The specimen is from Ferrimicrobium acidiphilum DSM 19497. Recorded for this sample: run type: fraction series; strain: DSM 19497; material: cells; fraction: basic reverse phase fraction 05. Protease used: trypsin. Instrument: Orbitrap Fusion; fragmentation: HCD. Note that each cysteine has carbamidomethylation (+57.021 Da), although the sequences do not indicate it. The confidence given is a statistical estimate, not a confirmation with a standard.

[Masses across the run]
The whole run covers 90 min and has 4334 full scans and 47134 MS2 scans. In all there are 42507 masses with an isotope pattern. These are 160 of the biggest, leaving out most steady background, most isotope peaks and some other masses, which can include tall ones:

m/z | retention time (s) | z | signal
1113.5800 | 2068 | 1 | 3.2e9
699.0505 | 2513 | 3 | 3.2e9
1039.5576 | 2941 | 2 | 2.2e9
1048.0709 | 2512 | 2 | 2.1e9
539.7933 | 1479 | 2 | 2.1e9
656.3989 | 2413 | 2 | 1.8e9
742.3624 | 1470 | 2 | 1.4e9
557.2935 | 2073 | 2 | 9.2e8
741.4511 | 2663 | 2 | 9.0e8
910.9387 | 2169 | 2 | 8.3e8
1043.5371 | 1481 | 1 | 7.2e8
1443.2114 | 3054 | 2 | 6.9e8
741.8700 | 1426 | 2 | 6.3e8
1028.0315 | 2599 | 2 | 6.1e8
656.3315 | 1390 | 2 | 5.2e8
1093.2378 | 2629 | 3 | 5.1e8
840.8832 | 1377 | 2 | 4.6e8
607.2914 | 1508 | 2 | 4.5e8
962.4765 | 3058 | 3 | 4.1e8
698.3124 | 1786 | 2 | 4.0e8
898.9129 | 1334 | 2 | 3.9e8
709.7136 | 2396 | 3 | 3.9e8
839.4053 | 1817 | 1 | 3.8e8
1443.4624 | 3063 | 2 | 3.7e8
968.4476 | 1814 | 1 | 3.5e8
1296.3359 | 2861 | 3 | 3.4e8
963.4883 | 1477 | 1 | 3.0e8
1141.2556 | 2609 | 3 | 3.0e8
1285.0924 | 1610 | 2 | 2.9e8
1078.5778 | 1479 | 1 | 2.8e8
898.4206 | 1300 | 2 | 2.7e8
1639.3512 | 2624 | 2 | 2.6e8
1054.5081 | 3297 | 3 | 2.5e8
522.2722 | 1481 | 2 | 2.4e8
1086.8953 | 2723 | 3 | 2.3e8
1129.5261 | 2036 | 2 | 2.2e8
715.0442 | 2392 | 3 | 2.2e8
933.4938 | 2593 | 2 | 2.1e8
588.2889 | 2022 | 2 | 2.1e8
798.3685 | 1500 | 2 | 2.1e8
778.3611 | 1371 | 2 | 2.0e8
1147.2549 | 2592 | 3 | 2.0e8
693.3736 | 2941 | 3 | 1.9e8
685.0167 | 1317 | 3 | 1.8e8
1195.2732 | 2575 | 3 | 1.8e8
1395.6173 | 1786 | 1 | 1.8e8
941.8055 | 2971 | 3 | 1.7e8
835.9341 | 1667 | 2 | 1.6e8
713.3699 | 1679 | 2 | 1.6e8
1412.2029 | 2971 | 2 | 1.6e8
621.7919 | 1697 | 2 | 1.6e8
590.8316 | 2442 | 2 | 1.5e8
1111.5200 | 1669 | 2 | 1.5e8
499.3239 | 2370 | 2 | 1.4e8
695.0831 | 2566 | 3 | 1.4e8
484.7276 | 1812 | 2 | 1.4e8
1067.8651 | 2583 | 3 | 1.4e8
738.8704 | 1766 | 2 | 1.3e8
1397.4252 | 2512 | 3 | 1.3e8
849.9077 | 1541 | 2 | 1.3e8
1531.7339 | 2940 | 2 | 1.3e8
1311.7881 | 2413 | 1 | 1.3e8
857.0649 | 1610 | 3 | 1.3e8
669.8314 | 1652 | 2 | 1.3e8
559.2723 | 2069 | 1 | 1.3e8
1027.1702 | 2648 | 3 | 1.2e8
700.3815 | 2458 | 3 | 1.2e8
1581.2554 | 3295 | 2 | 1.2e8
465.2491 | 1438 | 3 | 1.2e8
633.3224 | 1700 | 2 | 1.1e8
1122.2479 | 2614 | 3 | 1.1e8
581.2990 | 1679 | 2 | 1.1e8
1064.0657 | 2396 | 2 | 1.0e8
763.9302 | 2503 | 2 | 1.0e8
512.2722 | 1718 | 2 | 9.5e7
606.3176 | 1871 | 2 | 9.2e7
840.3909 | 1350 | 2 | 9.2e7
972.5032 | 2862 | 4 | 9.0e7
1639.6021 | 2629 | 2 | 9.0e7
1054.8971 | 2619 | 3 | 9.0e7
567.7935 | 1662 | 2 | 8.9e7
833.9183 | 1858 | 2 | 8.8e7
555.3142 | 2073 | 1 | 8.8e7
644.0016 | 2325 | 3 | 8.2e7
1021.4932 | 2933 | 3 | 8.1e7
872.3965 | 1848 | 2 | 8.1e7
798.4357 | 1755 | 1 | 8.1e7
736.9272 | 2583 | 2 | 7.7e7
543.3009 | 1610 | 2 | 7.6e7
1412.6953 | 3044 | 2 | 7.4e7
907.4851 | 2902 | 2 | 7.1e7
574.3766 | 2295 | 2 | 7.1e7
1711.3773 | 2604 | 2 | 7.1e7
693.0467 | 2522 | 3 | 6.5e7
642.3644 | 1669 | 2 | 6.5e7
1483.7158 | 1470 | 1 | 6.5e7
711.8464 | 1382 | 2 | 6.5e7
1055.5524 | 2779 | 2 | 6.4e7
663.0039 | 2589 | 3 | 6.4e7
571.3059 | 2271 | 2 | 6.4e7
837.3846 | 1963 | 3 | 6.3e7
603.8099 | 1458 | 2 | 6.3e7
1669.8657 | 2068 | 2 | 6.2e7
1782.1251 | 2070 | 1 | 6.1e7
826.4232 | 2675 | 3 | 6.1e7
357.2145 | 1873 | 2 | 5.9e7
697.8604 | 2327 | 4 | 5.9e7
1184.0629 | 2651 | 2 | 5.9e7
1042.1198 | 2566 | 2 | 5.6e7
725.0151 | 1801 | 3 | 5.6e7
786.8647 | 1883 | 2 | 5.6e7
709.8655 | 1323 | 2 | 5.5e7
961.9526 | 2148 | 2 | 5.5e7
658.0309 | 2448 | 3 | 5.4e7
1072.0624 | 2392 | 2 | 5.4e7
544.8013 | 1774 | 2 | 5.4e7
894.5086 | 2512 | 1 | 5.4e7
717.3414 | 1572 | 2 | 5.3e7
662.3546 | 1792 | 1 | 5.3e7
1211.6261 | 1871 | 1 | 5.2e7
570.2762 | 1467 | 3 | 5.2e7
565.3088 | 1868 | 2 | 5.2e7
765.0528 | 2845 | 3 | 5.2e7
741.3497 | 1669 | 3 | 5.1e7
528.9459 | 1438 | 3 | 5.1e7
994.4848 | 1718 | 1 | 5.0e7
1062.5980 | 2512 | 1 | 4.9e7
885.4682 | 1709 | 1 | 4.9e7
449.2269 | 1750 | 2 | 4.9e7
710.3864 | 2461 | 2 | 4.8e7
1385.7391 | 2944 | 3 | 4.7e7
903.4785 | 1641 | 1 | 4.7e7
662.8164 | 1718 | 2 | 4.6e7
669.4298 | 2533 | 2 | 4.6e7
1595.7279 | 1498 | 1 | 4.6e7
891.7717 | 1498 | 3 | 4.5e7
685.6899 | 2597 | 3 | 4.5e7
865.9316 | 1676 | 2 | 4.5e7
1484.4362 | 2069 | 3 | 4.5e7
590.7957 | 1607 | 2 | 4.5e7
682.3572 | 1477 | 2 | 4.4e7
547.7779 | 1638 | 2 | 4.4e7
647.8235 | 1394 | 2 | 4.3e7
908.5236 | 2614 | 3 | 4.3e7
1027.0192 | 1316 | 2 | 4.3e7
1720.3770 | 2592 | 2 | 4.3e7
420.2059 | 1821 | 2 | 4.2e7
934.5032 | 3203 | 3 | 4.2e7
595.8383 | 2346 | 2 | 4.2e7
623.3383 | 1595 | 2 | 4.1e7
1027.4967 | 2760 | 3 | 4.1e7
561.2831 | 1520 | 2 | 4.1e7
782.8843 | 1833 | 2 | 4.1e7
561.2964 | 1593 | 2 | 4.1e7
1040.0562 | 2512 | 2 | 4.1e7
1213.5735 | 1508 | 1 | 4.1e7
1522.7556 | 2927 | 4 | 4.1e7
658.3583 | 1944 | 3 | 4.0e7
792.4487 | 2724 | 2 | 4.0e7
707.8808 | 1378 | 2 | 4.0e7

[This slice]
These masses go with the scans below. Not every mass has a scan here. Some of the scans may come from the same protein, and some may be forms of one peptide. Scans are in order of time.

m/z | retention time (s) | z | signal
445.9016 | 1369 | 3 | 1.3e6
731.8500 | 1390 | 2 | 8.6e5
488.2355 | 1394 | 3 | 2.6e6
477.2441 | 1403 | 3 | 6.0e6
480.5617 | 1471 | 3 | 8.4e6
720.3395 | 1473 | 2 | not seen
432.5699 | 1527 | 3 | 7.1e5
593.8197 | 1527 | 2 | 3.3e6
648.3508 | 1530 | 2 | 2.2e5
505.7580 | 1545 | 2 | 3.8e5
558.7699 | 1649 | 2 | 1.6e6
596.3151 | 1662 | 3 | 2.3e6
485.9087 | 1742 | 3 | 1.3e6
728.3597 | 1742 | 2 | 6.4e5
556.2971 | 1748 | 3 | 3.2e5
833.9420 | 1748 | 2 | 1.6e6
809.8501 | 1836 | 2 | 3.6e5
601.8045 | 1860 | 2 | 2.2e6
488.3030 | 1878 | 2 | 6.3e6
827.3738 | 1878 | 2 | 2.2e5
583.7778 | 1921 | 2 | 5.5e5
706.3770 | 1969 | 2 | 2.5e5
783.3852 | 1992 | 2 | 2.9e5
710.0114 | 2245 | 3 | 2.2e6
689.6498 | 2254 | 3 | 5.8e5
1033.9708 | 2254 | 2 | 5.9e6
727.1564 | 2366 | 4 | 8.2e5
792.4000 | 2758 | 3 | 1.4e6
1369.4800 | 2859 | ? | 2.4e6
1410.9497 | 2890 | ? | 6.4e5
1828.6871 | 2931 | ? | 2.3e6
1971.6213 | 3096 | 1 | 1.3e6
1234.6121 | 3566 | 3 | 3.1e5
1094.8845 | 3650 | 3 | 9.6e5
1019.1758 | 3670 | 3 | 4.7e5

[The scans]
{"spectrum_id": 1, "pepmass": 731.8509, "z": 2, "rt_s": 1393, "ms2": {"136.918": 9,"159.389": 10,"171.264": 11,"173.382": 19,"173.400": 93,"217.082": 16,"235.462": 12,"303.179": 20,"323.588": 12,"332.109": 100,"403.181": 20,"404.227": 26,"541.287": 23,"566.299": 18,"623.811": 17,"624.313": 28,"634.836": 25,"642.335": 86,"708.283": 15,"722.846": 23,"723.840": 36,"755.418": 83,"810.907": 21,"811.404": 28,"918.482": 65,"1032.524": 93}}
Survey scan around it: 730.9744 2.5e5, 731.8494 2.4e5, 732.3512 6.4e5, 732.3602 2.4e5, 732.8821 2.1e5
Sequence: TDDVNYLTHTQR (confident, 99%)
Fragment ions: b3 = 332.109, y8 = 1032.524, y5 = 642.335, y6 = 755.418, y7 = 918.482, y3 = 404.227, y4 = 541.287, parent-18(2+) = 722.846, y2 = 303.179, y9(2+) = 566.299, y10(2+) = 623.811, b2 = 217.082, b6 = 708.283

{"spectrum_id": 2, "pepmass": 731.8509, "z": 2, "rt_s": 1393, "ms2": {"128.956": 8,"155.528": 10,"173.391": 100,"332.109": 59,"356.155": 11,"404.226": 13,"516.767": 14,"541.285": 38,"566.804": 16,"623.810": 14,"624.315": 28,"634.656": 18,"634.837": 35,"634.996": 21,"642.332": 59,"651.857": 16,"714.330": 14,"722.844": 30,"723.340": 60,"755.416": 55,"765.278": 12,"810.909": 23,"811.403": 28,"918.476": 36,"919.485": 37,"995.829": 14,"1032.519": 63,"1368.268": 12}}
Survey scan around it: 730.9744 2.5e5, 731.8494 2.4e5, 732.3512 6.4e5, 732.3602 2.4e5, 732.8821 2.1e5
The same precursor as scan 1 and at about the same time. The peaks in common include that scan's b3, y3, y4, y5, y6, y7, y8 and y10(2+).
Sequence: TDDVNYLTHTQR (confident, 99%)
Fragment ions: y8 = 1032.519, parent-17(2+) = 723.340, b3 = 332.109, y5 = 642.332, y6 = 755.416, y4 = 541.285, y7 isotope = 919.485, y7 = 918.476, parent-18(2+) = 722.844, y5-18 = 624.315, y8(2+) = 516.767, y10(2+) = 623.810, y3 = 404.226

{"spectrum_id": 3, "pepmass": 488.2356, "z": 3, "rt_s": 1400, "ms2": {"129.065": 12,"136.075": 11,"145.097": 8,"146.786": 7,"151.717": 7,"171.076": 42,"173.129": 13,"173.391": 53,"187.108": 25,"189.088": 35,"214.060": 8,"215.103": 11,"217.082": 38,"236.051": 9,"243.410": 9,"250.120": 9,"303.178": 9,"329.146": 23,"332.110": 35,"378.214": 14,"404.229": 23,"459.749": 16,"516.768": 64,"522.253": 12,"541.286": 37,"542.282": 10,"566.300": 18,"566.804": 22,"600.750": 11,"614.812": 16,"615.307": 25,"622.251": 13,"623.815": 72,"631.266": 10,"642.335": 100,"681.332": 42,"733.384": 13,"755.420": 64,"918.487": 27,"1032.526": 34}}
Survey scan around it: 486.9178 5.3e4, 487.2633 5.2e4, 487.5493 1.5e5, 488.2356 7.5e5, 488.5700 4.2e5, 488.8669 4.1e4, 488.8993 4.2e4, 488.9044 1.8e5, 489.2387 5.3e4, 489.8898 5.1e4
Same neutral mass as scan 1, at another charge and at about the same time. Shared peaks include scan 1's y3, y4, y5, y6, y7, y8, y9(2+) and y10(2+).
Sequence: TDDVNYLTHTQR (confident, 99%)
Fragment ions: y5 = 642.335, y10(2+) = 623.815, y8(2+) = 516.768, y6 = 755.420, y11(2+) = 681.332, b2 = 217.082, y4 = 541.286, a2 = 189.088, b3 = 332.110, y8 = 1032.526, y7 = 918.487, DV-28 internal = 187.108, y10-17(2+) = 615.307, y3 = 404.229, DVN internal = 329.146, y9(2+) isotope = 566.804, y9(2+) = 566.300, y10-18(2+) = 614.812, y7(2+) = 459.749, y6(2+) = 378.214, DV internal = 215.103, immonium Y = 136.075, y2 = 303.178

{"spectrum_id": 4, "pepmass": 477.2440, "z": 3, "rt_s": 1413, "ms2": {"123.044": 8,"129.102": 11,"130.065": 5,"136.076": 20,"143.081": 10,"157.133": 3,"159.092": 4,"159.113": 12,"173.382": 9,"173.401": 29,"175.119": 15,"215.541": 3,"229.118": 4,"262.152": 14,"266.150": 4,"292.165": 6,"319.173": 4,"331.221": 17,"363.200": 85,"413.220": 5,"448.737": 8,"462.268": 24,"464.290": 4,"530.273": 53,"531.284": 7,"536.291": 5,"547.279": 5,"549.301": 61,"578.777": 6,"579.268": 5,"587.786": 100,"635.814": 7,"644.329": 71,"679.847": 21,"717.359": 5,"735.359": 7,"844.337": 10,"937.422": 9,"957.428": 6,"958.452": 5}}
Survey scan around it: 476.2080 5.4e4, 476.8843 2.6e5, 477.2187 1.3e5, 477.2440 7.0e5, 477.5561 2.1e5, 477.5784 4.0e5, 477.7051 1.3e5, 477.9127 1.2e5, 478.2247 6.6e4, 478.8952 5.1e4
Sequence: AAIN(deam)YALEHDRR (confident, 99%)
Fragment ions: y9(2+) = 587.786, y10(2+) = 644.329, y8(2+) = 530.273, y11(2+) = 679.847, immonium Y = 136.076, y2 = 331.221, y1 = 175.119, b2 = 143.081, y7(2+) = 448.737, y10-17(2+) = 635.814, y9-18(2+) = 578.777, y6(2+) = 413.220, y9-17(2+) = 579.268, IN(deam) internal = 229.118

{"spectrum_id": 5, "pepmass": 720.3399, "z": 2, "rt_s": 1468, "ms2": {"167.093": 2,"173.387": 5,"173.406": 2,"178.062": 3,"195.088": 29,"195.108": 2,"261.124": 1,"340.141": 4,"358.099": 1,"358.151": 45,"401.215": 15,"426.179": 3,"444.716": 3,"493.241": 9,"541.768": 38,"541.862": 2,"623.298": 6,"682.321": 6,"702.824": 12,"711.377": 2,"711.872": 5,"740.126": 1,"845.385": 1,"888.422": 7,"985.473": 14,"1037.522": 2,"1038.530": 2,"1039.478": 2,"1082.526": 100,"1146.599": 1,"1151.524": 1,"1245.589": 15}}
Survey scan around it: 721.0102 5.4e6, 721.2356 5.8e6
Sequence: GHYPPPAGFDPER (probable, 90%)
Fragment ions: y10 = 1082.526, b3 = 358.151, y10(2+) = 541.768, b2 = 195.088, y3 = 401.215, y11 = 1245.589, y9 = 985.473, y9(2+) = 493.241, y8 = 888.422, y11(2+) = 623.298, b3-18 = 340.141, y8(2+) = 444.716, a2 = 167.093, YP internal = 261.124

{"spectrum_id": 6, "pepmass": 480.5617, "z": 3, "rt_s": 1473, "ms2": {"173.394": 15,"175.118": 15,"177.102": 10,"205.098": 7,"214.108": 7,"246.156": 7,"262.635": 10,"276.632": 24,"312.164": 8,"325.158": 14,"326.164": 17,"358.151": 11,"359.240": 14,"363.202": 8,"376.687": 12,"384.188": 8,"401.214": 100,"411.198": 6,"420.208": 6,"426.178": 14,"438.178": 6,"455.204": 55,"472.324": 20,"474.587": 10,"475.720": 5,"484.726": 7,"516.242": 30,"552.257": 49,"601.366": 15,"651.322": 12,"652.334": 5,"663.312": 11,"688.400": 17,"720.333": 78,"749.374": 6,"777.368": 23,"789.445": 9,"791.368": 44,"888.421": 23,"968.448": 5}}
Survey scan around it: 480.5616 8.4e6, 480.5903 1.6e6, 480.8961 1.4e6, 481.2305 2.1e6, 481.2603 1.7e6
Same neutral mass as scan 5, at another charge and at about the same time. Recurring here: scan 5's b3, y3 and y8.
Sequence: GHYPPPAGFDPER (confident, 99%)
Fragment ions: y3 = 401.214, b4 = 455.204, b5 = 552.257, y7 = 791.368, y4 = 516.242, b5(2+) = 276.632, y8 = 888.421, b8 = 777.368, y1 = 175.118, b6(2+) = 325.158, y5 = 663.312, b3 = 358.151, GF-28 internal = 177.102, PPPA internal = 363.202, y3-17 = 384.188, GF internal = 205.098, y9-17(2+) = 484.726, a8 = 749.374, y9-17 = 968.448
Apparently also in the isolation window: HRDLETSELLAR, charge 3, m/z 480.59; its peaks: y2 = 246.156, y3 = 359.240, y4 = 472.324, y5 = 601.366, b5 = 651.322, y6 = 688.400, y7 = 789.445

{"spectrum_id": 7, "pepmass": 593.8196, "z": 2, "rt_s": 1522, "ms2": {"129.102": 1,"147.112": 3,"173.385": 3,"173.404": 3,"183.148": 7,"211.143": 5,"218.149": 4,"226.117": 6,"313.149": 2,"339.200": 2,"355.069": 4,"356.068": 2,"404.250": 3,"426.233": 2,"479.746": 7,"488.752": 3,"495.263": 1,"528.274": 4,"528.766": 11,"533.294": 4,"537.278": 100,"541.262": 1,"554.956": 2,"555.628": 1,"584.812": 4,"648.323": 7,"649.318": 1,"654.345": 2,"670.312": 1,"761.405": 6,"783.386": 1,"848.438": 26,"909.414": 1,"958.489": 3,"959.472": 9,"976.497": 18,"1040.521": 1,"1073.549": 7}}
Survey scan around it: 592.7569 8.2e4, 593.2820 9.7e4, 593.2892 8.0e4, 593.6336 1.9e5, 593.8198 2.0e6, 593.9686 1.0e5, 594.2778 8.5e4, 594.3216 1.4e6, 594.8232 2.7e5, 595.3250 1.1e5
Sequence: LPQSLDESVAK (confident, 99%)
Fragment ions: y10(2+) = 537.278, y8 = 848.438, y9 = 976.497, y10-17(2+) = 528.766, y9-17 = 959.472, y6 = 648.323, y10 = 1073.549, a2 = 183.148, y9-18(2+) = 479.746, y7 = 761.405, PQ internal = 226.117, b2 = 211.143, y5 = 533.294, y10-18(2+) = 528.274, y2 = 218.149, parent-18(2+) = 584.812, y9(2+) = 488.752, y9-18 = 958.489, y1 = 147.112, y4 = 404.250, b4 = 426.233, b3 = 339.200, b6 = 654.345, PQS internal = 313.149, y1-18 = 129.102, PQSLD internal = 541.262, b7 = 783.386, b10 = 1040.521

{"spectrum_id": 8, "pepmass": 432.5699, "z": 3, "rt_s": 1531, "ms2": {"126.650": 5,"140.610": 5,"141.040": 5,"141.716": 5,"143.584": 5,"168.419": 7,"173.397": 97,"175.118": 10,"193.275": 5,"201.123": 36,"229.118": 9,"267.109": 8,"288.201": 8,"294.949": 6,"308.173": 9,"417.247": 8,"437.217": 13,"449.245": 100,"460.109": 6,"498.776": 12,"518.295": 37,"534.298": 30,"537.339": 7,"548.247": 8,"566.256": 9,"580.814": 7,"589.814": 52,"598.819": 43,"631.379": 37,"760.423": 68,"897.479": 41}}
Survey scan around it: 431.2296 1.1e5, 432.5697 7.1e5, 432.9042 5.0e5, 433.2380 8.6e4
Sequence: VEAVHEITLER (confident, 99%)
Fragment ions: y7(2+) = 449.245, y6 = 760.423, y10-18(2+) = 589.814, y10(2+) = 598.819, y7 = 897.479, y5 = 631.379, y4 = 518.295, a2 = 201.123, y9(2+) = 534.298, EAVH internal = 437.217, y8(2+) = 498.776, y1 = 175.118, AVH internal = 308.173, b2 = 229.118, HE internal = 267.109, y3 = 417.247

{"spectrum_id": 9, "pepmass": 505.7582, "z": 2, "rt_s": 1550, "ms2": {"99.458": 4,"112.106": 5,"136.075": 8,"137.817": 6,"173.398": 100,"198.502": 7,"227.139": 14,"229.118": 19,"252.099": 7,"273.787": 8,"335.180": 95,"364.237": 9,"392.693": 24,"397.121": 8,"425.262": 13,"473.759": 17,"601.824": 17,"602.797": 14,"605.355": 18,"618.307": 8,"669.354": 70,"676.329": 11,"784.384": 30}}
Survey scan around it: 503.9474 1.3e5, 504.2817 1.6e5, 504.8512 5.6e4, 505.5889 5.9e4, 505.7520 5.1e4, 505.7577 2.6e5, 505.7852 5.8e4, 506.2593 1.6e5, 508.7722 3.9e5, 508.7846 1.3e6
Sequence: (ac)-AIDPM(ox)HIR (probable, 90%)
Fragment ions: y5(2+) = 335.180, y5 = 669.354, y6 = 784.384, y6(2+) = 392.693, ID internal = 229.118, y5-64 = 605.355, parent-64(2+) = 473.759, b2 = 227.139, y3 = 425.262

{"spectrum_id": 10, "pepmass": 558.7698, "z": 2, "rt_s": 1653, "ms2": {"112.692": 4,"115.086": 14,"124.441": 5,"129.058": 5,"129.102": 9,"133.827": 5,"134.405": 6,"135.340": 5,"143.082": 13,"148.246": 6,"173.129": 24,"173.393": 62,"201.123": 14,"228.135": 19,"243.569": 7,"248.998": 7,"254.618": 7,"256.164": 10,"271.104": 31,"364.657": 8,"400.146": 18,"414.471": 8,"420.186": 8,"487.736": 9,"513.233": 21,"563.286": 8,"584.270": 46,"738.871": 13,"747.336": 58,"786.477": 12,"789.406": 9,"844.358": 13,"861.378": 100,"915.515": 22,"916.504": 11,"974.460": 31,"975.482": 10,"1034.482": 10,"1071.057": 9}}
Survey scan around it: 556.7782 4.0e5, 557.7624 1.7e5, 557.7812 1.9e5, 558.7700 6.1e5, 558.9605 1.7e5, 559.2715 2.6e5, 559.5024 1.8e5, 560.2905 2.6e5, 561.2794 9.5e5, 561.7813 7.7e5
Sequence: AAINYALEHD (confident, 99%)
Fragment ions: y7 = 861.378, y6 = 747.336, y5 = 584.270, y8 = 974.460, y2 = 271.104, y4 = 513.233, IN internal = 228.135, y3 = 400.146, a2 = 115.086, y7-17 = 844.358, b2 = 143.082, b3 = 256.164, y8(2+) = 487.736

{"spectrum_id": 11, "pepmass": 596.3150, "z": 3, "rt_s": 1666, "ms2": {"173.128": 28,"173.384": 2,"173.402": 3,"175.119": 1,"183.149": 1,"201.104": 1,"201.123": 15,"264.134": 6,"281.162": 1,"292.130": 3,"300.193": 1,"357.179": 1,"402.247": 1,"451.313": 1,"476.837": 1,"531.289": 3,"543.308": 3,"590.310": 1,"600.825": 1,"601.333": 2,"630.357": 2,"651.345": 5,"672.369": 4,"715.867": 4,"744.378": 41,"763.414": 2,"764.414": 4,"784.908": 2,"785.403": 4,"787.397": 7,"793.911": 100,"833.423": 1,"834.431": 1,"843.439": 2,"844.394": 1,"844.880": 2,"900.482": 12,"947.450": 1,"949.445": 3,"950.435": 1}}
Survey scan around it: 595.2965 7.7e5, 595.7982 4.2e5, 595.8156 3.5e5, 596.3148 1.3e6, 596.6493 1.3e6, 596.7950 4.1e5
Sequence: TVVGETDRGELVELNR (confident, 99%)
Fragment ions: y14(2+) = 793.911, y13(2+) = 744.378, a2 = 173.128, b2 = 201.123, y11(2+) = 651.345, y12(2+) = 715.867, y14-17(2+) = 785.403, y4 = 531.289, y9(2+) = 543.308, y5 = 630.357, y15(2+) = 843.439, y14-18(2+) = 784.908, y10(2+) = 600.825, b3 = 300.193, y3 = 402.247, parent-18(3+) = 590.310, y1 = 175.119, ELN internal = 357.179

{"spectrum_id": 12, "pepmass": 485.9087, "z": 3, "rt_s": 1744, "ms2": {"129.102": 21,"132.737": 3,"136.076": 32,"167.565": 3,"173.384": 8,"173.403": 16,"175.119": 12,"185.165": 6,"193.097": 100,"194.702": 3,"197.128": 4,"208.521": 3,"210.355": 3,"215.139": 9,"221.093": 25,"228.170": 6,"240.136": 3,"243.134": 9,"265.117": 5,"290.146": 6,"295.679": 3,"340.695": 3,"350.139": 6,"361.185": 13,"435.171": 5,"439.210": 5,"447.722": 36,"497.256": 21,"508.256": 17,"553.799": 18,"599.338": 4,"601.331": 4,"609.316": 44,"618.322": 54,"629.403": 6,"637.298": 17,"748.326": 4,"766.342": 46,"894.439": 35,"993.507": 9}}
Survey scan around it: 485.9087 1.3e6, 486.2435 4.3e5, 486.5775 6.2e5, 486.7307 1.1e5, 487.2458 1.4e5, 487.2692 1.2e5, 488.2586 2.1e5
Sequence: GYELVKEEFADR (confident, 99%)
Fragment ions: a2 = 193.097, y10(2+) = 618.322, y6 = 766.342, y10-18(2+) = 609.316, y7(2+) = 447.722, y7 = 894.439, immonium Y = 136.076, b2 = 221.093, y8(2+) = 497.256, y9(2+) = 553.799, y4 = 508.256, y5 = 637.298, y3 = 361.185, y1 = 175.119, y8 = 993.507, EL internal = 243.134, EL-28 internal = 215.139, y2 = 290.146, b3 = 350.139, VK internal = 228.170, y7-17(2+) = 439.210, y6-18 = 748.326

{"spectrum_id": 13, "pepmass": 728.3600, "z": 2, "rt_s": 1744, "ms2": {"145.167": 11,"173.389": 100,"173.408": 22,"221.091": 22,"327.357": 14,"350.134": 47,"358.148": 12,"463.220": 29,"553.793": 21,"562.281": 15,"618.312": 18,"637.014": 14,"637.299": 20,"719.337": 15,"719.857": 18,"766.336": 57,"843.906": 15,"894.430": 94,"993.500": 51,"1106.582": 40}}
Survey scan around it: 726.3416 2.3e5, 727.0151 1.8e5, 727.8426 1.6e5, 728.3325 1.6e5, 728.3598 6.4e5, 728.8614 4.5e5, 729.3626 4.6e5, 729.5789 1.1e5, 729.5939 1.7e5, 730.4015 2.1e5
Same neutral mass as scan 12, at another charge and at about the same time. Shared peaks include that scan's b2, b3, y5, y6, y7, y8, y9(2+) and y10(2+).
Sequence: GYELVKEEFADR (confident, 99%)
Fragment ions: y7 = 894.430, y6 = 766.336, y8 = 993.500, b3 = 350.134, y9 = 1106.582, b4 = 463.220, b2 = 221.091, y9(2+) = 553.793, y5 = 637.299, y10(2+) = 618.312, b5 = 562.281

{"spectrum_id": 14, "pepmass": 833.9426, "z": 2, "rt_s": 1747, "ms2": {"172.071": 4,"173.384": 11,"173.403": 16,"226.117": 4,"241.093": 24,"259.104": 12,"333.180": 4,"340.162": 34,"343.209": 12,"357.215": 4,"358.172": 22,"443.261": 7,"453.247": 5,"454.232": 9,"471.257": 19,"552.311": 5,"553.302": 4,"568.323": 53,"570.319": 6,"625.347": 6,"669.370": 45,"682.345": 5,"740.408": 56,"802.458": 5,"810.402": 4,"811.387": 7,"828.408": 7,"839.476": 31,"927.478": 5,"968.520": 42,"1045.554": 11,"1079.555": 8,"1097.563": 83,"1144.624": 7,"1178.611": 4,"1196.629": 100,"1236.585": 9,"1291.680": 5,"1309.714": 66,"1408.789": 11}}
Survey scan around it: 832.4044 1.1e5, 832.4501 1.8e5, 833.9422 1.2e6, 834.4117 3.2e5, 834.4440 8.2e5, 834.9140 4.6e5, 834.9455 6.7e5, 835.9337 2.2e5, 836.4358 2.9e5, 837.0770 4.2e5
Sequence: NGSVIVEEVATPQPAR (confident, 99%)
Fragment ions: b12 = 1196.629, y10 = 1097.563, y12 = 1309.714, y7 = 740.408, y5 = 568.323, y6 = 669.370, y9 = 968.520, b4-18 = 340.162, y8 = 839.476, b3-18 = 241.093, b4 = 358.172, b5 = 471.257, b3 = 259.104, y3 = 343.209, y13 = 1408.789, b5-17 = 454.232, y10-18 = 1079.555, b8 = 828.408, b8-17 = 811.387, a5 = 443.261, b6 = 570.319, b7-17 = 682.345, b5-18 = 453.247, b6-18 = 552.311, b9 = 927.478, b6-17 = 553.302, b2 = 172.071, GSVI internal = 357.215, b12-18 = 1178.611, PQ internal = 226.117, b8-18 = 810.402

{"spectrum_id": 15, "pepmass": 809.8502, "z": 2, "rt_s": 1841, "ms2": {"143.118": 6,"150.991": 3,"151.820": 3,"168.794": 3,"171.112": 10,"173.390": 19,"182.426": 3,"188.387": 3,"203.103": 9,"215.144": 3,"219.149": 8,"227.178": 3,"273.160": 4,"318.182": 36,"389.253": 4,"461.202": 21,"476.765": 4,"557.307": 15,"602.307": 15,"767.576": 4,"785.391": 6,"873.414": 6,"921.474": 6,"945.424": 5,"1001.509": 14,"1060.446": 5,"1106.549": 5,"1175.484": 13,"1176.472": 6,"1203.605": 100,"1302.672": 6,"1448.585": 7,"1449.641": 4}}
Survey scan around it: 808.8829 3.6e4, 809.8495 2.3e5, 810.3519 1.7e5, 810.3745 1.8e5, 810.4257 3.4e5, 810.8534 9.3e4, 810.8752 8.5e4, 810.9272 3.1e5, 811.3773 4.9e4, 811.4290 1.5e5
Sequence: AVSWDDCGGNPGDRL (probable, 90%)
Fragment ions: y5 = 557.307, y11 = 1175.484, b2 = 171.112, y13 = 1448.585, y8 = 785.391, a2 = 143.118, y9 = 945.424, y10 = 1060.446

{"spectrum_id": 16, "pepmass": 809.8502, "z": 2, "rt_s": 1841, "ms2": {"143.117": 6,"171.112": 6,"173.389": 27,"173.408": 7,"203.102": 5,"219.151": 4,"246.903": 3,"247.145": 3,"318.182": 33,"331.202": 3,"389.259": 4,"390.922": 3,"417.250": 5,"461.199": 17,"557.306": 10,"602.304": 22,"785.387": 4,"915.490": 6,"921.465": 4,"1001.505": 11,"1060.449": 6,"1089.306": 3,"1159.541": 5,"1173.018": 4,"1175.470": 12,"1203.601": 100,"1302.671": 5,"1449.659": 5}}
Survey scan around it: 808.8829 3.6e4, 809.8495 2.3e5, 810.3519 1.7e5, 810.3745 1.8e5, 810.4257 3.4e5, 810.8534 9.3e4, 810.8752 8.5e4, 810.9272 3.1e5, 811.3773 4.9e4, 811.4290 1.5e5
Same precursor as scan 15 and at about the same time. Recurring here: scan 15's b2, y5, y8, y10 and y11.
Sequence: AVSWDDCGGNPGDRL (probable, 90%)
Fragment ions: y11 = 1175.470, y5 = 557.306, y10 = 1060.449, b2 = 171.112, a2 = 143.117, y8 = 785.387

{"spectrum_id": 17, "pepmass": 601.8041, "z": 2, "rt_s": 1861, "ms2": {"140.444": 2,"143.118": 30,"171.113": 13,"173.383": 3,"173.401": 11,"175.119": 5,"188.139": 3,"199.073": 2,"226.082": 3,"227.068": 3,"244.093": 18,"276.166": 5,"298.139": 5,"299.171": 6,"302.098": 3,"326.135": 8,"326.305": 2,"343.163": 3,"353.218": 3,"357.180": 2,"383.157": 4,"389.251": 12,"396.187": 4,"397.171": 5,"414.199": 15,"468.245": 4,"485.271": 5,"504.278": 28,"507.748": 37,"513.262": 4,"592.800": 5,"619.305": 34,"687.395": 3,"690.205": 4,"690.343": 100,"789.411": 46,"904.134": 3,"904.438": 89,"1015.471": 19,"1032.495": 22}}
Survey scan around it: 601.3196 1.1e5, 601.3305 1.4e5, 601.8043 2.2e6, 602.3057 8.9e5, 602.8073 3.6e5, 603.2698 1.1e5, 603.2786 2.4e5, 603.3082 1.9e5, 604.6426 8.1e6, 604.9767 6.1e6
Sequence: GLQDVADDITR (confident, 99%)
Fragment ions: y6 = 690.343, y8 = 904.438, y7 = 789.411, y9-18(2+) = 507.748, y5 = 619.305, a2 = 143.118, y4 = 504.278, y9 = 1032.495, y9-17 = 1015.471, QD internal = 244.093, b4 = 414.199, b2 = 171.113, y3 = 389.251, b3 = 299.171, y2 = 276.166, y1 = 175.119, parent-18(2+) = 592.800, b4-17 = 397.171, a5 = 485.271, b5 = 513.262, b4-18 = 396.187, ADD internal = 302.098, QDV internal = 343.163, LQD internal = 357.180

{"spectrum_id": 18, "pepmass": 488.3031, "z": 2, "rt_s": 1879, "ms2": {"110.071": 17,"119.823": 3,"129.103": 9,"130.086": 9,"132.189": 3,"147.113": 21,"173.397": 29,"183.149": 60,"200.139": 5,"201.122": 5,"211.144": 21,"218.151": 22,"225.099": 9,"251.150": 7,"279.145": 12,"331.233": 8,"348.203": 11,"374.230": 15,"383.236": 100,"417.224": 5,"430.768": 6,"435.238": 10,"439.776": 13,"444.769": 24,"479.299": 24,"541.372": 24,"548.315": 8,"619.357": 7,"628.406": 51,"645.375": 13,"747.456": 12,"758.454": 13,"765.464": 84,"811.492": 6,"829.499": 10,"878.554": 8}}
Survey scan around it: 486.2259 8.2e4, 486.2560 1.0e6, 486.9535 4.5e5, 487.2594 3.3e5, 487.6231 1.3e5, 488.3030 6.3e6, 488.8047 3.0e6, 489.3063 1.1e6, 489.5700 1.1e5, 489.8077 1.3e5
Sequence: PIHSPIIAK (confident, 99%)
Fragment ions: y7(2+) = 383.236, y7 = 765.464, a2 = 183.149, y6 = 628.406, y5 = 541.372, parent-18(2+) = 479.299, y2 = 218.151, y1 = 147.113, b2 = 211.144, immonium H = 110.071, y7-18(2+) = 374.230, b7 = 758.454, y8(2+) = 439.776, b6 = 645.375, y7-18 = 747.456, b3 = 348.203, b8 = 829.499, b4 = 435.238, y1-18 = 129.103, y1-17 = 130.086, HS internal = 225.099, y3 = 331.233, y8 = 878.554, IH internal = 251.150, y8-18(2+) = 430.768, b8-18 = 811.492, b4-18 = 417.224, y2-18 = 200.139, y2-17 = 201.122

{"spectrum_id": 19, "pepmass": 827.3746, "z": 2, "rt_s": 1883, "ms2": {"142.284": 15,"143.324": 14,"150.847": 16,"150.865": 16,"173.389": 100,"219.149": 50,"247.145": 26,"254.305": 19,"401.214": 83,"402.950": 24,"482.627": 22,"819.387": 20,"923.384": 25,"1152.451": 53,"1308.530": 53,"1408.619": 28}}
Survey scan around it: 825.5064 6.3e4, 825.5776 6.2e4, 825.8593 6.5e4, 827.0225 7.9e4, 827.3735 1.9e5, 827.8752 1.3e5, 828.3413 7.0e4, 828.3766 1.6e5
Sequence: FVVGVNDDEYDPER (probable, 90%)
Fragment ions: y3 = 401.214, y9 = 1152.451, y11 = 1308.530, a2 = 219.149, b2 = 247.145, y7 = 923.384

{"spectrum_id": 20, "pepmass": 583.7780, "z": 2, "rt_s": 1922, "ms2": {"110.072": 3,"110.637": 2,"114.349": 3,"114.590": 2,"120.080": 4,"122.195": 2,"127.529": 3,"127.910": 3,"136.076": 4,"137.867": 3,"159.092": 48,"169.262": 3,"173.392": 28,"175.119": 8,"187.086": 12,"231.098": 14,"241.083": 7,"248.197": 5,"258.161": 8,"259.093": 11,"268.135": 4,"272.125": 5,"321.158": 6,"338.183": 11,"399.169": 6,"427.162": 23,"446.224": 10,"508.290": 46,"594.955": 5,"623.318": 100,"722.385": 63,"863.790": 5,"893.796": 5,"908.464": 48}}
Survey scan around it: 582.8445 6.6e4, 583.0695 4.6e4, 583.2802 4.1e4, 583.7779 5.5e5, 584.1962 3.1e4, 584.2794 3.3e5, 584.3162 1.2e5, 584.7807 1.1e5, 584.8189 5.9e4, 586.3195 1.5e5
Sequence: EEWVDGIYR (confident, 99%)
Fragment ions: y5 = 623.318, y6 = 722.385, immonium W = 159.092, y7 = 908.464, y4 = 508.290, b3-18 = 427.162, a2 = 231.098, b2 = 259.093, y2 = 338.183, y7-17(2+) = 446.224, y1 = 175.119, b2-18 = 241.083, y2-17 = 321.158, VDG internal = 272.125, immonium Y = 136.076

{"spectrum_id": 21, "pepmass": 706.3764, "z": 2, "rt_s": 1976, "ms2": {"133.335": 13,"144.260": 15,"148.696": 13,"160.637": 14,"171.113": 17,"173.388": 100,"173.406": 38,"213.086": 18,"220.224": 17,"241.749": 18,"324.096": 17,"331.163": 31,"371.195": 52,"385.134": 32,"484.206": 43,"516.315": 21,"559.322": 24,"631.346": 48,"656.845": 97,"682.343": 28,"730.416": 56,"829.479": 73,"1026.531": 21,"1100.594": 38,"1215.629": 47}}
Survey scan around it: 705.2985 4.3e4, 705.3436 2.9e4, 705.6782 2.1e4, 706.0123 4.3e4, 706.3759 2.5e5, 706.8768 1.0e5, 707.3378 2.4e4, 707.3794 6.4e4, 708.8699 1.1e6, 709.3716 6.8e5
Sequence: VPDGDVVVN(deam)DLIR (confident, 99%)
Fragment ions: y12(2+) = 656.845, y7 = 829.479, y6 = 730.416, GDVV internal = 371.195, y5 = 631.346, y11 = 1215.629, b5 = 484.206, y10 = 1100.594, PDGD internal = 385.134, b7 = 682.343, y4 = 516.315, PD internal = 213.086

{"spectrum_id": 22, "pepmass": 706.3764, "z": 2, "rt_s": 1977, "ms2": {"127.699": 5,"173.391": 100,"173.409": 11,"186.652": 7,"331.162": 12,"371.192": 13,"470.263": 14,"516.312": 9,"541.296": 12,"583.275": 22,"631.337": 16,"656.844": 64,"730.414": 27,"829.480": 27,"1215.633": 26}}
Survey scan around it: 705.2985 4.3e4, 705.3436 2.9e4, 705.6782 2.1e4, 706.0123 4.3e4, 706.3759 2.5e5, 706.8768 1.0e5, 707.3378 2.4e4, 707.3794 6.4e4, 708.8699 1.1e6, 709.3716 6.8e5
Same precursor as scan 21 and at about the same time. The peaks in common include scan 21's y4, y5, y6, y7, y11 and y12(2+).
Sequence: VPDGDVVVN(deam)DLIR (confident, 98%)
Fragment ions: y12(2+) = 656.844, y7 = 829.480, y6 = 730.414, y11 = 1215.633, b6 = 583.275, y5 = 631.337, GDVV internal = 371.192, y4 = 516.312

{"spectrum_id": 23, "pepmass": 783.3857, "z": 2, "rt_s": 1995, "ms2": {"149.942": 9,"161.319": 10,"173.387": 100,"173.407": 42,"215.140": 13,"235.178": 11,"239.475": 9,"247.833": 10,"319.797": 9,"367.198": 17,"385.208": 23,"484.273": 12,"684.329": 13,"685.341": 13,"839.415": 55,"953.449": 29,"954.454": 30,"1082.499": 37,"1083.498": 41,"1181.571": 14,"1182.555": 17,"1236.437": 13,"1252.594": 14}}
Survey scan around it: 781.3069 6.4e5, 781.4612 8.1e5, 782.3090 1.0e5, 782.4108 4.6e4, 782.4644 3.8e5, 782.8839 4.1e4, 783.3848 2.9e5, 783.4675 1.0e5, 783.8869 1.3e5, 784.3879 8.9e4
Sequence: ELAAVENPGGELMVH (probable, 90%)
Fragment ions: y8 = 839.415, y10 isotope = 1083.498, y10 = 1082.499, y9 isotope = 954.454, y9 = 953.449, b4 = 385.208, b4-18 = 367.198, y12 = 1252.594, y11 = 1181.571, a2 = 215.140, y6 = 685.341, b5 = 484.273

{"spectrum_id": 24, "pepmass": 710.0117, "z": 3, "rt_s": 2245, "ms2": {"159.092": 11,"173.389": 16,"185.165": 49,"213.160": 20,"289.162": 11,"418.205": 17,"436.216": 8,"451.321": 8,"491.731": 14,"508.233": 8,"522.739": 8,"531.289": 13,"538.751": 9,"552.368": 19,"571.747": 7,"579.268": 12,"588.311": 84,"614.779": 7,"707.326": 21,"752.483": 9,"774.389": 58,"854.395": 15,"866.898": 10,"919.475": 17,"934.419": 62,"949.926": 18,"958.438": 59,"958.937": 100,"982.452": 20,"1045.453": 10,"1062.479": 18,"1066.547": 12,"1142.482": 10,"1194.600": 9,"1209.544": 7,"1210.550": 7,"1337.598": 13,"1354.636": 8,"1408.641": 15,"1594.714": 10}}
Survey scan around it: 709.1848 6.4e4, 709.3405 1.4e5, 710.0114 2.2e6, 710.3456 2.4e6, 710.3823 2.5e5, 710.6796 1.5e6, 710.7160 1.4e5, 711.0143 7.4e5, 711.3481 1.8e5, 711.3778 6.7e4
Sequence: LVPSHWAGAFQCWGIENR (confident, 99%)
Fragment ions: y16(2+) isotope = 958.937, y5 = 588.311, y7 = 934.419, y16(2+) = 958.438, y6 = 774.389, a2 = 185.165, b2 = 213.160, y8 = 1062.479, y16-17(2+) = 949.926, y3 = 418.205, b9 = 919.475, y12 = 1408.641, y11 = 1337.598, y4 = 531.289, PSHWA internal = 579.268, b10 = 1066.547, y2 = 289.162, immonium W = 159.092, y8-17 = 1045.453, y13 = 1594.714, b11 = 1194.600, b12 = 1354.636, y8-18(2+) = 522.739, PSHW internal = 508.233, y9 isotope = 1210.550, y9 = 1209.544

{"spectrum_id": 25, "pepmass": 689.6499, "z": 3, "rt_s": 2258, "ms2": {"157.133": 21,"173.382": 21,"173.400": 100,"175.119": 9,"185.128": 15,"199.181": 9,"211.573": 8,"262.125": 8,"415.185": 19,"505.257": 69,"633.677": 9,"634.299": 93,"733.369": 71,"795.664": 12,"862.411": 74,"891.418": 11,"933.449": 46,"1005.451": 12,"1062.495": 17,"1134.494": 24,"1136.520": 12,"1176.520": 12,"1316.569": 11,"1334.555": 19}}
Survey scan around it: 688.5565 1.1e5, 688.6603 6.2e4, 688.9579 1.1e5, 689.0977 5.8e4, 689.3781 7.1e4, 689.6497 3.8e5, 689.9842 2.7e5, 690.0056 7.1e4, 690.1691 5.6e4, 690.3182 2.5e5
Sequence: AIDDLSEFNEAEVEGCLR (confident, 99%)
Fragment ions: y5 = 634.299, y7 = 862.411, y6 = 733.369, y4 = 505.257, y8 = 933.449, b10 = 1134.494, a2 = 157.133, b4 = 415.185, b12 = 1334.555, y9 = 1062.495, b2 = 185.128, y10 = 1176.520, b9 = 1005.451, b12-18 = 1316.569, b8 = 891.418, y1 = 175.119

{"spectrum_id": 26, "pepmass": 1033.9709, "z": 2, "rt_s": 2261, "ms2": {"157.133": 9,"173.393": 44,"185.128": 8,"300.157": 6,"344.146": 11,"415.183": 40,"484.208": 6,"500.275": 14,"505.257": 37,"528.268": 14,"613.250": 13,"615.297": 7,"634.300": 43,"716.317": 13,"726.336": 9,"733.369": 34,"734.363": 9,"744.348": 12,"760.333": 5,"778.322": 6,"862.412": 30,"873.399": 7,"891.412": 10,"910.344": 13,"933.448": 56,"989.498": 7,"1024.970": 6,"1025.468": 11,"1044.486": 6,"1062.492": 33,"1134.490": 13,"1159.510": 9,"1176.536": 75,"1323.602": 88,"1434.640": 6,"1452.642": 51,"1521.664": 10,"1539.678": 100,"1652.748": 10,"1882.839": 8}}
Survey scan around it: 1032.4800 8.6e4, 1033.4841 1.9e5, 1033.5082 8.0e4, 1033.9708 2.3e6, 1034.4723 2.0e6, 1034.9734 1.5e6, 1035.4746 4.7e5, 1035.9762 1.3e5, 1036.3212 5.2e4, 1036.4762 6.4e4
The same neutral mass as scan 25, in a different charge state and at about the same time. Shared peaks include that scan's b10, y4, y5, y6, y7, y8, y9 and y10.
Sequence: AIDDLSEFNEAEVEGCLR (confident, 99%)
Fragment ions: y13 = 1539.678, y11 = 1323.602, y10 = 1176.536, y8 = 933.448, y12 = 1452.642, y5 = 634.300, b4 = 415.183, y4 = 505.257, y6 = 733.369, y9 = 1062.492, y7 = 862.412, a5 = 500.275, b5 = 528.268, b10 = 1134.490, b7 = 744.348, IDD internal = 344.146, parent-17(2+) = 1025.468, y13-18 = 1521.664, b8 = 891.412, y14 = 1652.748, y10-17 = 1159.510, b7-18 = 726.336, a2 = 157.133, b2 = 185.128, b6 = 615.297, b8-18 = 873.399, parent-18(2+) = 1024.970, b3 = 300.157, y12-18 = 1434.640, y9-18 = 1044.486

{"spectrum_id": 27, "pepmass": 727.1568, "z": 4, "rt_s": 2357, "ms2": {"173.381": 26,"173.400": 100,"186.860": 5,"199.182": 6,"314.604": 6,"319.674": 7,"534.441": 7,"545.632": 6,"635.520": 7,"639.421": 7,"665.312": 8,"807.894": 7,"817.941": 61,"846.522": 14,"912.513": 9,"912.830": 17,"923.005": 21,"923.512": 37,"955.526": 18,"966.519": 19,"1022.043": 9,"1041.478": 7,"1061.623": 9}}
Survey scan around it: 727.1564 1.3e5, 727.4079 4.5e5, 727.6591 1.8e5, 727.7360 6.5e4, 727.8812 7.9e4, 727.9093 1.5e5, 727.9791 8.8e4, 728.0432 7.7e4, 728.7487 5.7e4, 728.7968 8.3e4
Sequence: AVLIHQALQSPLPQFGHLPVLVNEQ(deam)R (unlikely, 30%); alternatively AVLIHQALQSPLPQFGHLPVLVN(deam)EQR (unlikely, 25%)
The fragments leave the site open.
Fragment ions (best match): y14(2+) = 817.941, y16(2+) isotope = 923.512, y16(2+) = 923.005, y17(2+) = 966.519, y8 = 955.526, b8 = 846.522, y24(3+) = 912.513, y18-17(2+) = 1022.043, b10 = 1061.623, y14(3+) = 545.632

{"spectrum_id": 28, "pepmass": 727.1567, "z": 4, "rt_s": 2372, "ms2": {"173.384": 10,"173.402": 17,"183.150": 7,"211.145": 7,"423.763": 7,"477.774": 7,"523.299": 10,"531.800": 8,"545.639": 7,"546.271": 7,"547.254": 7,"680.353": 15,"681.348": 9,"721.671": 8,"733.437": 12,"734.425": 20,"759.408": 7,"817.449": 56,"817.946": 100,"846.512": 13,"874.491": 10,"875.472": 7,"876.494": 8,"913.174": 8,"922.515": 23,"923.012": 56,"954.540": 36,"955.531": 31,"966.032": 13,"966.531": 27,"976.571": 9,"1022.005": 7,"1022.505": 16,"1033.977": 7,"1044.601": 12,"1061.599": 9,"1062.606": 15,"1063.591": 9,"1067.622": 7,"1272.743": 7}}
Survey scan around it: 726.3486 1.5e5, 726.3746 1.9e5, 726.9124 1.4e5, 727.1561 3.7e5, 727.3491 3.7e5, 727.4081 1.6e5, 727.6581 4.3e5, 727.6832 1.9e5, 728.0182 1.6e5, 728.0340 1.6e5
Sequence: AVLIHQALQ(deam)SPLPQFGHLPVLVNEQR (probable, 85%)
Fragment ions: y14(2+) isotope = 817.946, y14(2+) = 817.449, y8 = 954.540, y17(2+) isotope = 966.531, y16(2+) = 922.515, PQFGHL internal = 680.353, b10 = 1062.606, y17(2+) = 966.032, b8 = 846.512, b7 = 733.437, b10-18 = 1044.601, b10(2+) = 531.800, b12 = 1272.743, y4 = 546.271, b8(2+) = 423.763, y8(2+) = 477.774, y9 = 1067.622

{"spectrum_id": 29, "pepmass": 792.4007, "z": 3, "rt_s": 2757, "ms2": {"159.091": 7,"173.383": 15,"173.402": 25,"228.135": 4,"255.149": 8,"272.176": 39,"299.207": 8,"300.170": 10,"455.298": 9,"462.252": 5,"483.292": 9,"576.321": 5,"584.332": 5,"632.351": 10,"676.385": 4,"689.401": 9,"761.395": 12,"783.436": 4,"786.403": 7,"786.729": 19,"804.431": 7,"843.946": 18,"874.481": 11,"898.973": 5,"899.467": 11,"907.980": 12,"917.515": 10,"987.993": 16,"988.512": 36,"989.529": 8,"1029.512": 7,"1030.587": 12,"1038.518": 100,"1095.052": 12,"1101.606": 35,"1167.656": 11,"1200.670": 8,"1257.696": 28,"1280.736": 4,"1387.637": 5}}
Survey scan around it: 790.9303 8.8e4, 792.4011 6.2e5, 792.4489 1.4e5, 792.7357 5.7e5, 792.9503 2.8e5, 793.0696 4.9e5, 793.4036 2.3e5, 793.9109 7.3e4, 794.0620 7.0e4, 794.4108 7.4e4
Sequence: WITCQGYDALHLIDLGMLGAK (confident, 99%)
Fragment ions: y19(2+) = 1038.518, a2 = 272.176, parent-17(3+) = 786.729, y16(2+) = 843.946, y18(2+) = 987.993, y20(2+) = 1095.052, y17(2+) = 907.980, y10 = 1030.587, y11 = 1167.656, y17-17(2+) = 899.467, y12-17(2+) = 632.351, y9 = 917.515, b2 = 300.170, y7 = 689.401, y8 = 804.431, parent-18(3+) = 786.403, immonium W = 159.091, y19-18(2+) = 1029.512, y6 = 576.321, y17-18(2+) = 898.973, y11(2+) = 584.332, y13(2+) = 676.385, y12 = 1280.736
Apparently also in the isolation window: LGGVGVLNLEGLWTR, charge 2, m/z 792.45; its peaks: b3 = 228.135, b6 = 483.292, y6 = 761.395, y7 = 874.481, y9 = 1101.606, y10 = 1200.670, y11 = 1257.696

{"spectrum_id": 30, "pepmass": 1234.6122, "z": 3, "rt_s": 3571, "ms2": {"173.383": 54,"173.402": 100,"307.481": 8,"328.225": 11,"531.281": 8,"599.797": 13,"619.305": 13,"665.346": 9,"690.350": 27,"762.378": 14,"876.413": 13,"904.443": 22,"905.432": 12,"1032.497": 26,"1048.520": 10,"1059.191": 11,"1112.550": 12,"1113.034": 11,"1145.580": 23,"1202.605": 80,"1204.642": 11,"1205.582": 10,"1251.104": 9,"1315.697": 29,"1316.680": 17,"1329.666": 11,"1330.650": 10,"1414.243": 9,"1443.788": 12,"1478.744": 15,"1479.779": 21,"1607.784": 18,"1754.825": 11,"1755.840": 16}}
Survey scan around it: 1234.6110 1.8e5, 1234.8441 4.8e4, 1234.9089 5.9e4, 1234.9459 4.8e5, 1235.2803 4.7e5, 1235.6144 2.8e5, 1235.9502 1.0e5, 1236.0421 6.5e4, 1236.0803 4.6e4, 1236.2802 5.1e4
Compared with scan 17, the neutral mass is about 2499.22 Da heavier. The peaks in common include that scan's y5, y6, y8 and y9.
Sequence: YAGQDKVNPGSVILSGVMMFEYLGLQDVADDITR (probable, 90%)
Fragment ions: y11 = 1202.605, y12 = 1315.697, y6 = 690.350, y9 = 1032.497, y10 = 1145.580, y8 = 904.443, y14 = 1607.784, b33-17(2+) = 1755.840, y13 = 1478.744, b7 = 762.378, y5 = 619.305, b12-18(2+) = 599.797, b8 = 876.413, b21(2+) = 1112.550, y15 = 1754.825, b13 = 1329.666, b13(2+) = 665.346

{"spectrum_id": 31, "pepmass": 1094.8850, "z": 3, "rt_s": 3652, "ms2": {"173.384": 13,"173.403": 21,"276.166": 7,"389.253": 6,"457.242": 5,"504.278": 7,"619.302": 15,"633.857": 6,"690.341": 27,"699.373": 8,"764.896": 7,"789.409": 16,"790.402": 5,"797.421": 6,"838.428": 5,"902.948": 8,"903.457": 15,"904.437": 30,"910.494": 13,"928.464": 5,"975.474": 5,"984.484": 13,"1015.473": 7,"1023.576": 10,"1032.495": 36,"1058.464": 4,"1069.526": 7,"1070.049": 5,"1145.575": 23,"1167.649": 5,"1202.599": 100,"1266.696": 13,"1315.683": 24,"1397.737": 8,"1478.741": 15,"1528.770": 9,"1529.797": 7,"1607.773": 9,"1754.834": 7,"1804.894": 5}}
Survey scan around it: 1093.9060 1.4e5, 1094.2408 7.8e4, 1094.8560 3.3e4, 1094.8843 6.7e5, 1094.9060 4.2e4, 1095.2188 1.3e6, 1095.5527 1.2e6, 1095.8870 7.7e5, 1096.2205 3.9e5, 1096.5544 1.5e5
Against scan 30, this peptide measures about 419.18 Da lighter. Recurring here: scan 30's y8, y9, y10, y11, y12, y13, y14 and y15. Shifted by that mass, divided by the ion's charge: that scan's b8 to 457.242 (b4 here), b13 to 910.494 (b9 here), b21(2+) to 902.948 (b17(2+) here).
Sequence: DKVNPGSVILSGVMMFEYLGLQDVADDITR (confident, 99%)
Fragment ions: y11 = 1202.599, y9 = 1032.495, y8 = 904.437, y6 = 690.341, y12 = 1315.683, y10 = 1145.575, y7 = 789.409, y5 = 619.302, y13 = 1478.741, b17(2+) isotope = 903.457, b18(2+) = 984.484, b13 = 1266.696, b9 = 910.494, b10 = 1023.576, b15 = 1528.770, y14 = 1607.773, b17(2+) = 902.948, b14 = 1397.737, b14(2+) = 699.373, y4 = 504.278, b20(2+) = 1069.526, y2 = 276.166, y9-17 = 1015.473, y15 = 1754.834, b15(2+) = 764.896, b13(2+) = 633.857, y3 = 389.253, b8 = 797.421, b12 = 1167.649, b16(2+) = 838.428, b4 = 457.242, b17 = 1804.894, b18-18(2+) = 975.474

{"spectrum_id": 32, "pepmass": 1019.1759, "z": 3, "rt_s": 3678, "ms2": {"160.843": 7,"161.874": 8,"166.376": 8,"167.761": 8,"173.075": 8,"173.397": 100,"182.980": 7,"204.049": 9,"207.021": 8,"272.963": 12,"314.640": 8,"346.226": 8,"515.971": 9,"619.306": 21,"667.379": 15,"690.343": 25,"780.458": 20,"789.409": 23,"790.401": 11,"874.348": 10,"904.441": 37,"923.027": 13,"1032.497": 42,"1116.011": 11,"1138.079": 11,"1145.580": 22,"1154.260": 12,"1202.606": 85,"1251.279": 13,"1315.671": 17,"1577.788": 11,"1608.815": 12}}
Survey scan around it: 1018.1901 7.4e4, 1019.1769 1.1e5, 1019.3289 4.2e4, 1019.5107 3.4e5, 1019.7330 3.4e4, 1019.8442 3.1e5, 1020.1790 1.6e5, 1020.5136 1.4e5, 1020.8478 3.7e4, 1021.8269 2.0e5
Sequence: VNPGSVILSGVMM(ox)FEYLGLQDVADDITR (possible, 45%); alternatively VNPGSVILSGVM(ox)MFEYLGLQDVADDITR (possible, 45%)
The fragments leave the site open.
Fragment ions (best match): y11 = 1202.606, y9 = 1032.497, y8 = 904.441, y6 = 690.343, y7 = 789.409, y10 = 1145.580, y5 = 619.306, b8 = 780.458, y12 = 1315.671, b7 = 667.379, b15 = 1577.788

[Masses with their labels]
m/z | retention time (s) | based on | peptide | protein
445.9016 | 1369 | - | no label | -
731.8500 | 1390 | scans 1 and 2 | TDDVNYLTHTQR | gltX
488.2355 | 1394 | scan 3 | TDDVNYLTHTQR | gltX
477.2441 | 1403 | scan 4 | AAIN(deam)YALEHDRR | icd2
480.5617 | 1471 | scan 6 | GHYPPPAGFDPER | ppsC
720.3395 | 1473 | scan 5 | GHYPPPAGFDPER | ppsC
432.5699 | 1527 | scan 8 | VEAVHEITLER | LarA-like N-terminal domain-containing protein (A0A0D8FUL5)
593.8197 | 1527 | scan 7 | LPQSLDESVAK | glnA1
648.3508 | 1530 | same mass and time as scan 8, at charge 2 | VEAVHEITLER | LarA-like N-terminal domain-containing protein (A0A0D8FUL5)
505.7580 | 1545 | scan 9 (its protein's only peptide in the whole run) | (ac)-AIDPM(ox)HIR | DUF1707 domain-containing protein (A0A0D8FRS4) (rests on one peptide)
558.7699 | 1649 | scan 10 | AAINYALEHD | icd2
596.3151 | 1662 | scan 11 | TVVGETDRGELVELNR | LarA-like N-terminal domain-containing protein (A0A0D8FUL5)
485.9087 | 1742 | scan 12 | GYELVKEEFADR | icd2
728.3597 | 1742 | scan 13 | GYELVKEEFADR | icd2
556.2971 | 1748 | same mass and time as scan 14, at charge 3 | NGSVIVEEVATPQPAR | ppsC
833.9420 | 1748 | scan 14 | NGSVIVEEVATPQPAR | ppsC
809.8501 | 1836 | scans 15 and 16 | AVSWDDCGGNPGDRL | icd2
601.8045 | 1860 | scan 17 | GLQDVADDITR | icd2
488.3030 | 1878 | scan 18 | PIHSPIIAK | rplS
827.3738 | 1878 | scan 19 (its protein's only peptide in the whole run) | FVVGVNDDEYDPER | gap2 (rests on one peptide)
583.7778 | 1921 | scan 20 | EEWVDGIYR | gltX
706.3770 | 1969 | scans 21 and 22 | VPDGDVVVN(deam)DLIR | gltX
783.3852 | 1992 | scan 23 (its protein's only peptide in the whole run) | ELAAVENPGGELMVH | miaA (rests on one peptide)
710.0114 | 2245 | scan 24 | LVPSHWAGAFQCWGIENR | glnA1
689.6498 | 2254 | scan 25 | AIDDLSEFNEAEVEGCLR | gltX
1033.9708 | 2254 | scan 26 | AIDDLSEFNEAEVEGCLR | gltX
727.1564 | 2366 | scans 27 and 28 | AVLIHQALQ(deam)SPLPQFGHLPVLVNEQR | gltX
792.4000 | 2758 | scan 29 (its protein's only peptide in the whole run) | WITCQGYDALHLIDLGMLGAK | DUF5615 domain-containing protein (A0A0D8FYJ4) (rests on one peptide)
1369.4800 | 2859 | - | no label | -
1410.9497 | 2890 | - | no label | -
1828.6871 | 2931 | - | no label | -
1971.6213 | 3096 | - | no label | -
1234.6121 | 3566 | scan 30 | YAGQDKVNPGSVILSGVMMFEYLGLQDVADDITR | icd2
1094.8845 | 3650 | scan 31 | DKVNPGSVILSGVMMFEYLGLQDVADDITR | icd2
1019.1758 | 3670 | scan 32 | VNPGSVILSGVMM(ox)FEYLGLQDVADDITR (site uncertain) | icd2

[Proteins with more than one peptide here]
- Scans 1, 2, 3, 20, 21, 22, 25, 26 and 28: 5 peptides of Glutamate--tRNA ligase (gltX, A0A0D8FW12). These scans cover residues 55-63, 142-154, 207-232 and 379-408 of its 468 residues. Scan 27 may belong here too.
- Scans 4, 10, 12, 13, 15, 16, 17, 30, 31 and 32: 8 peptides of Isocitrate dehydrogenase [NADP] (icd2, A0A0D8FUQ2). These scans cover residues 196-207, 229-255 and 327-360 of its 398 residues.
- Scans 5, 6 and 14: 2 peptides of Phthiocerol synthesis polyketide synthase type I PpsC (ppsC, A0A0D8FW97). These scans cover residues 8-23 and 45-57 of its 314 residues.
- Scans 7 and 24: 2 peptides of Glutamine synthetase (glnA1, A0A0D8FVU3). These scans cover residues 310-327 and 396-406 of its 452 residues.
- Scans 8 and 11: 2 peptides of LarA-like N-terminal domain-containing protein (FEAC_14380, A0A0D8FUL5). These scans cover residues 163-178 and 324-334 of its 528 residues.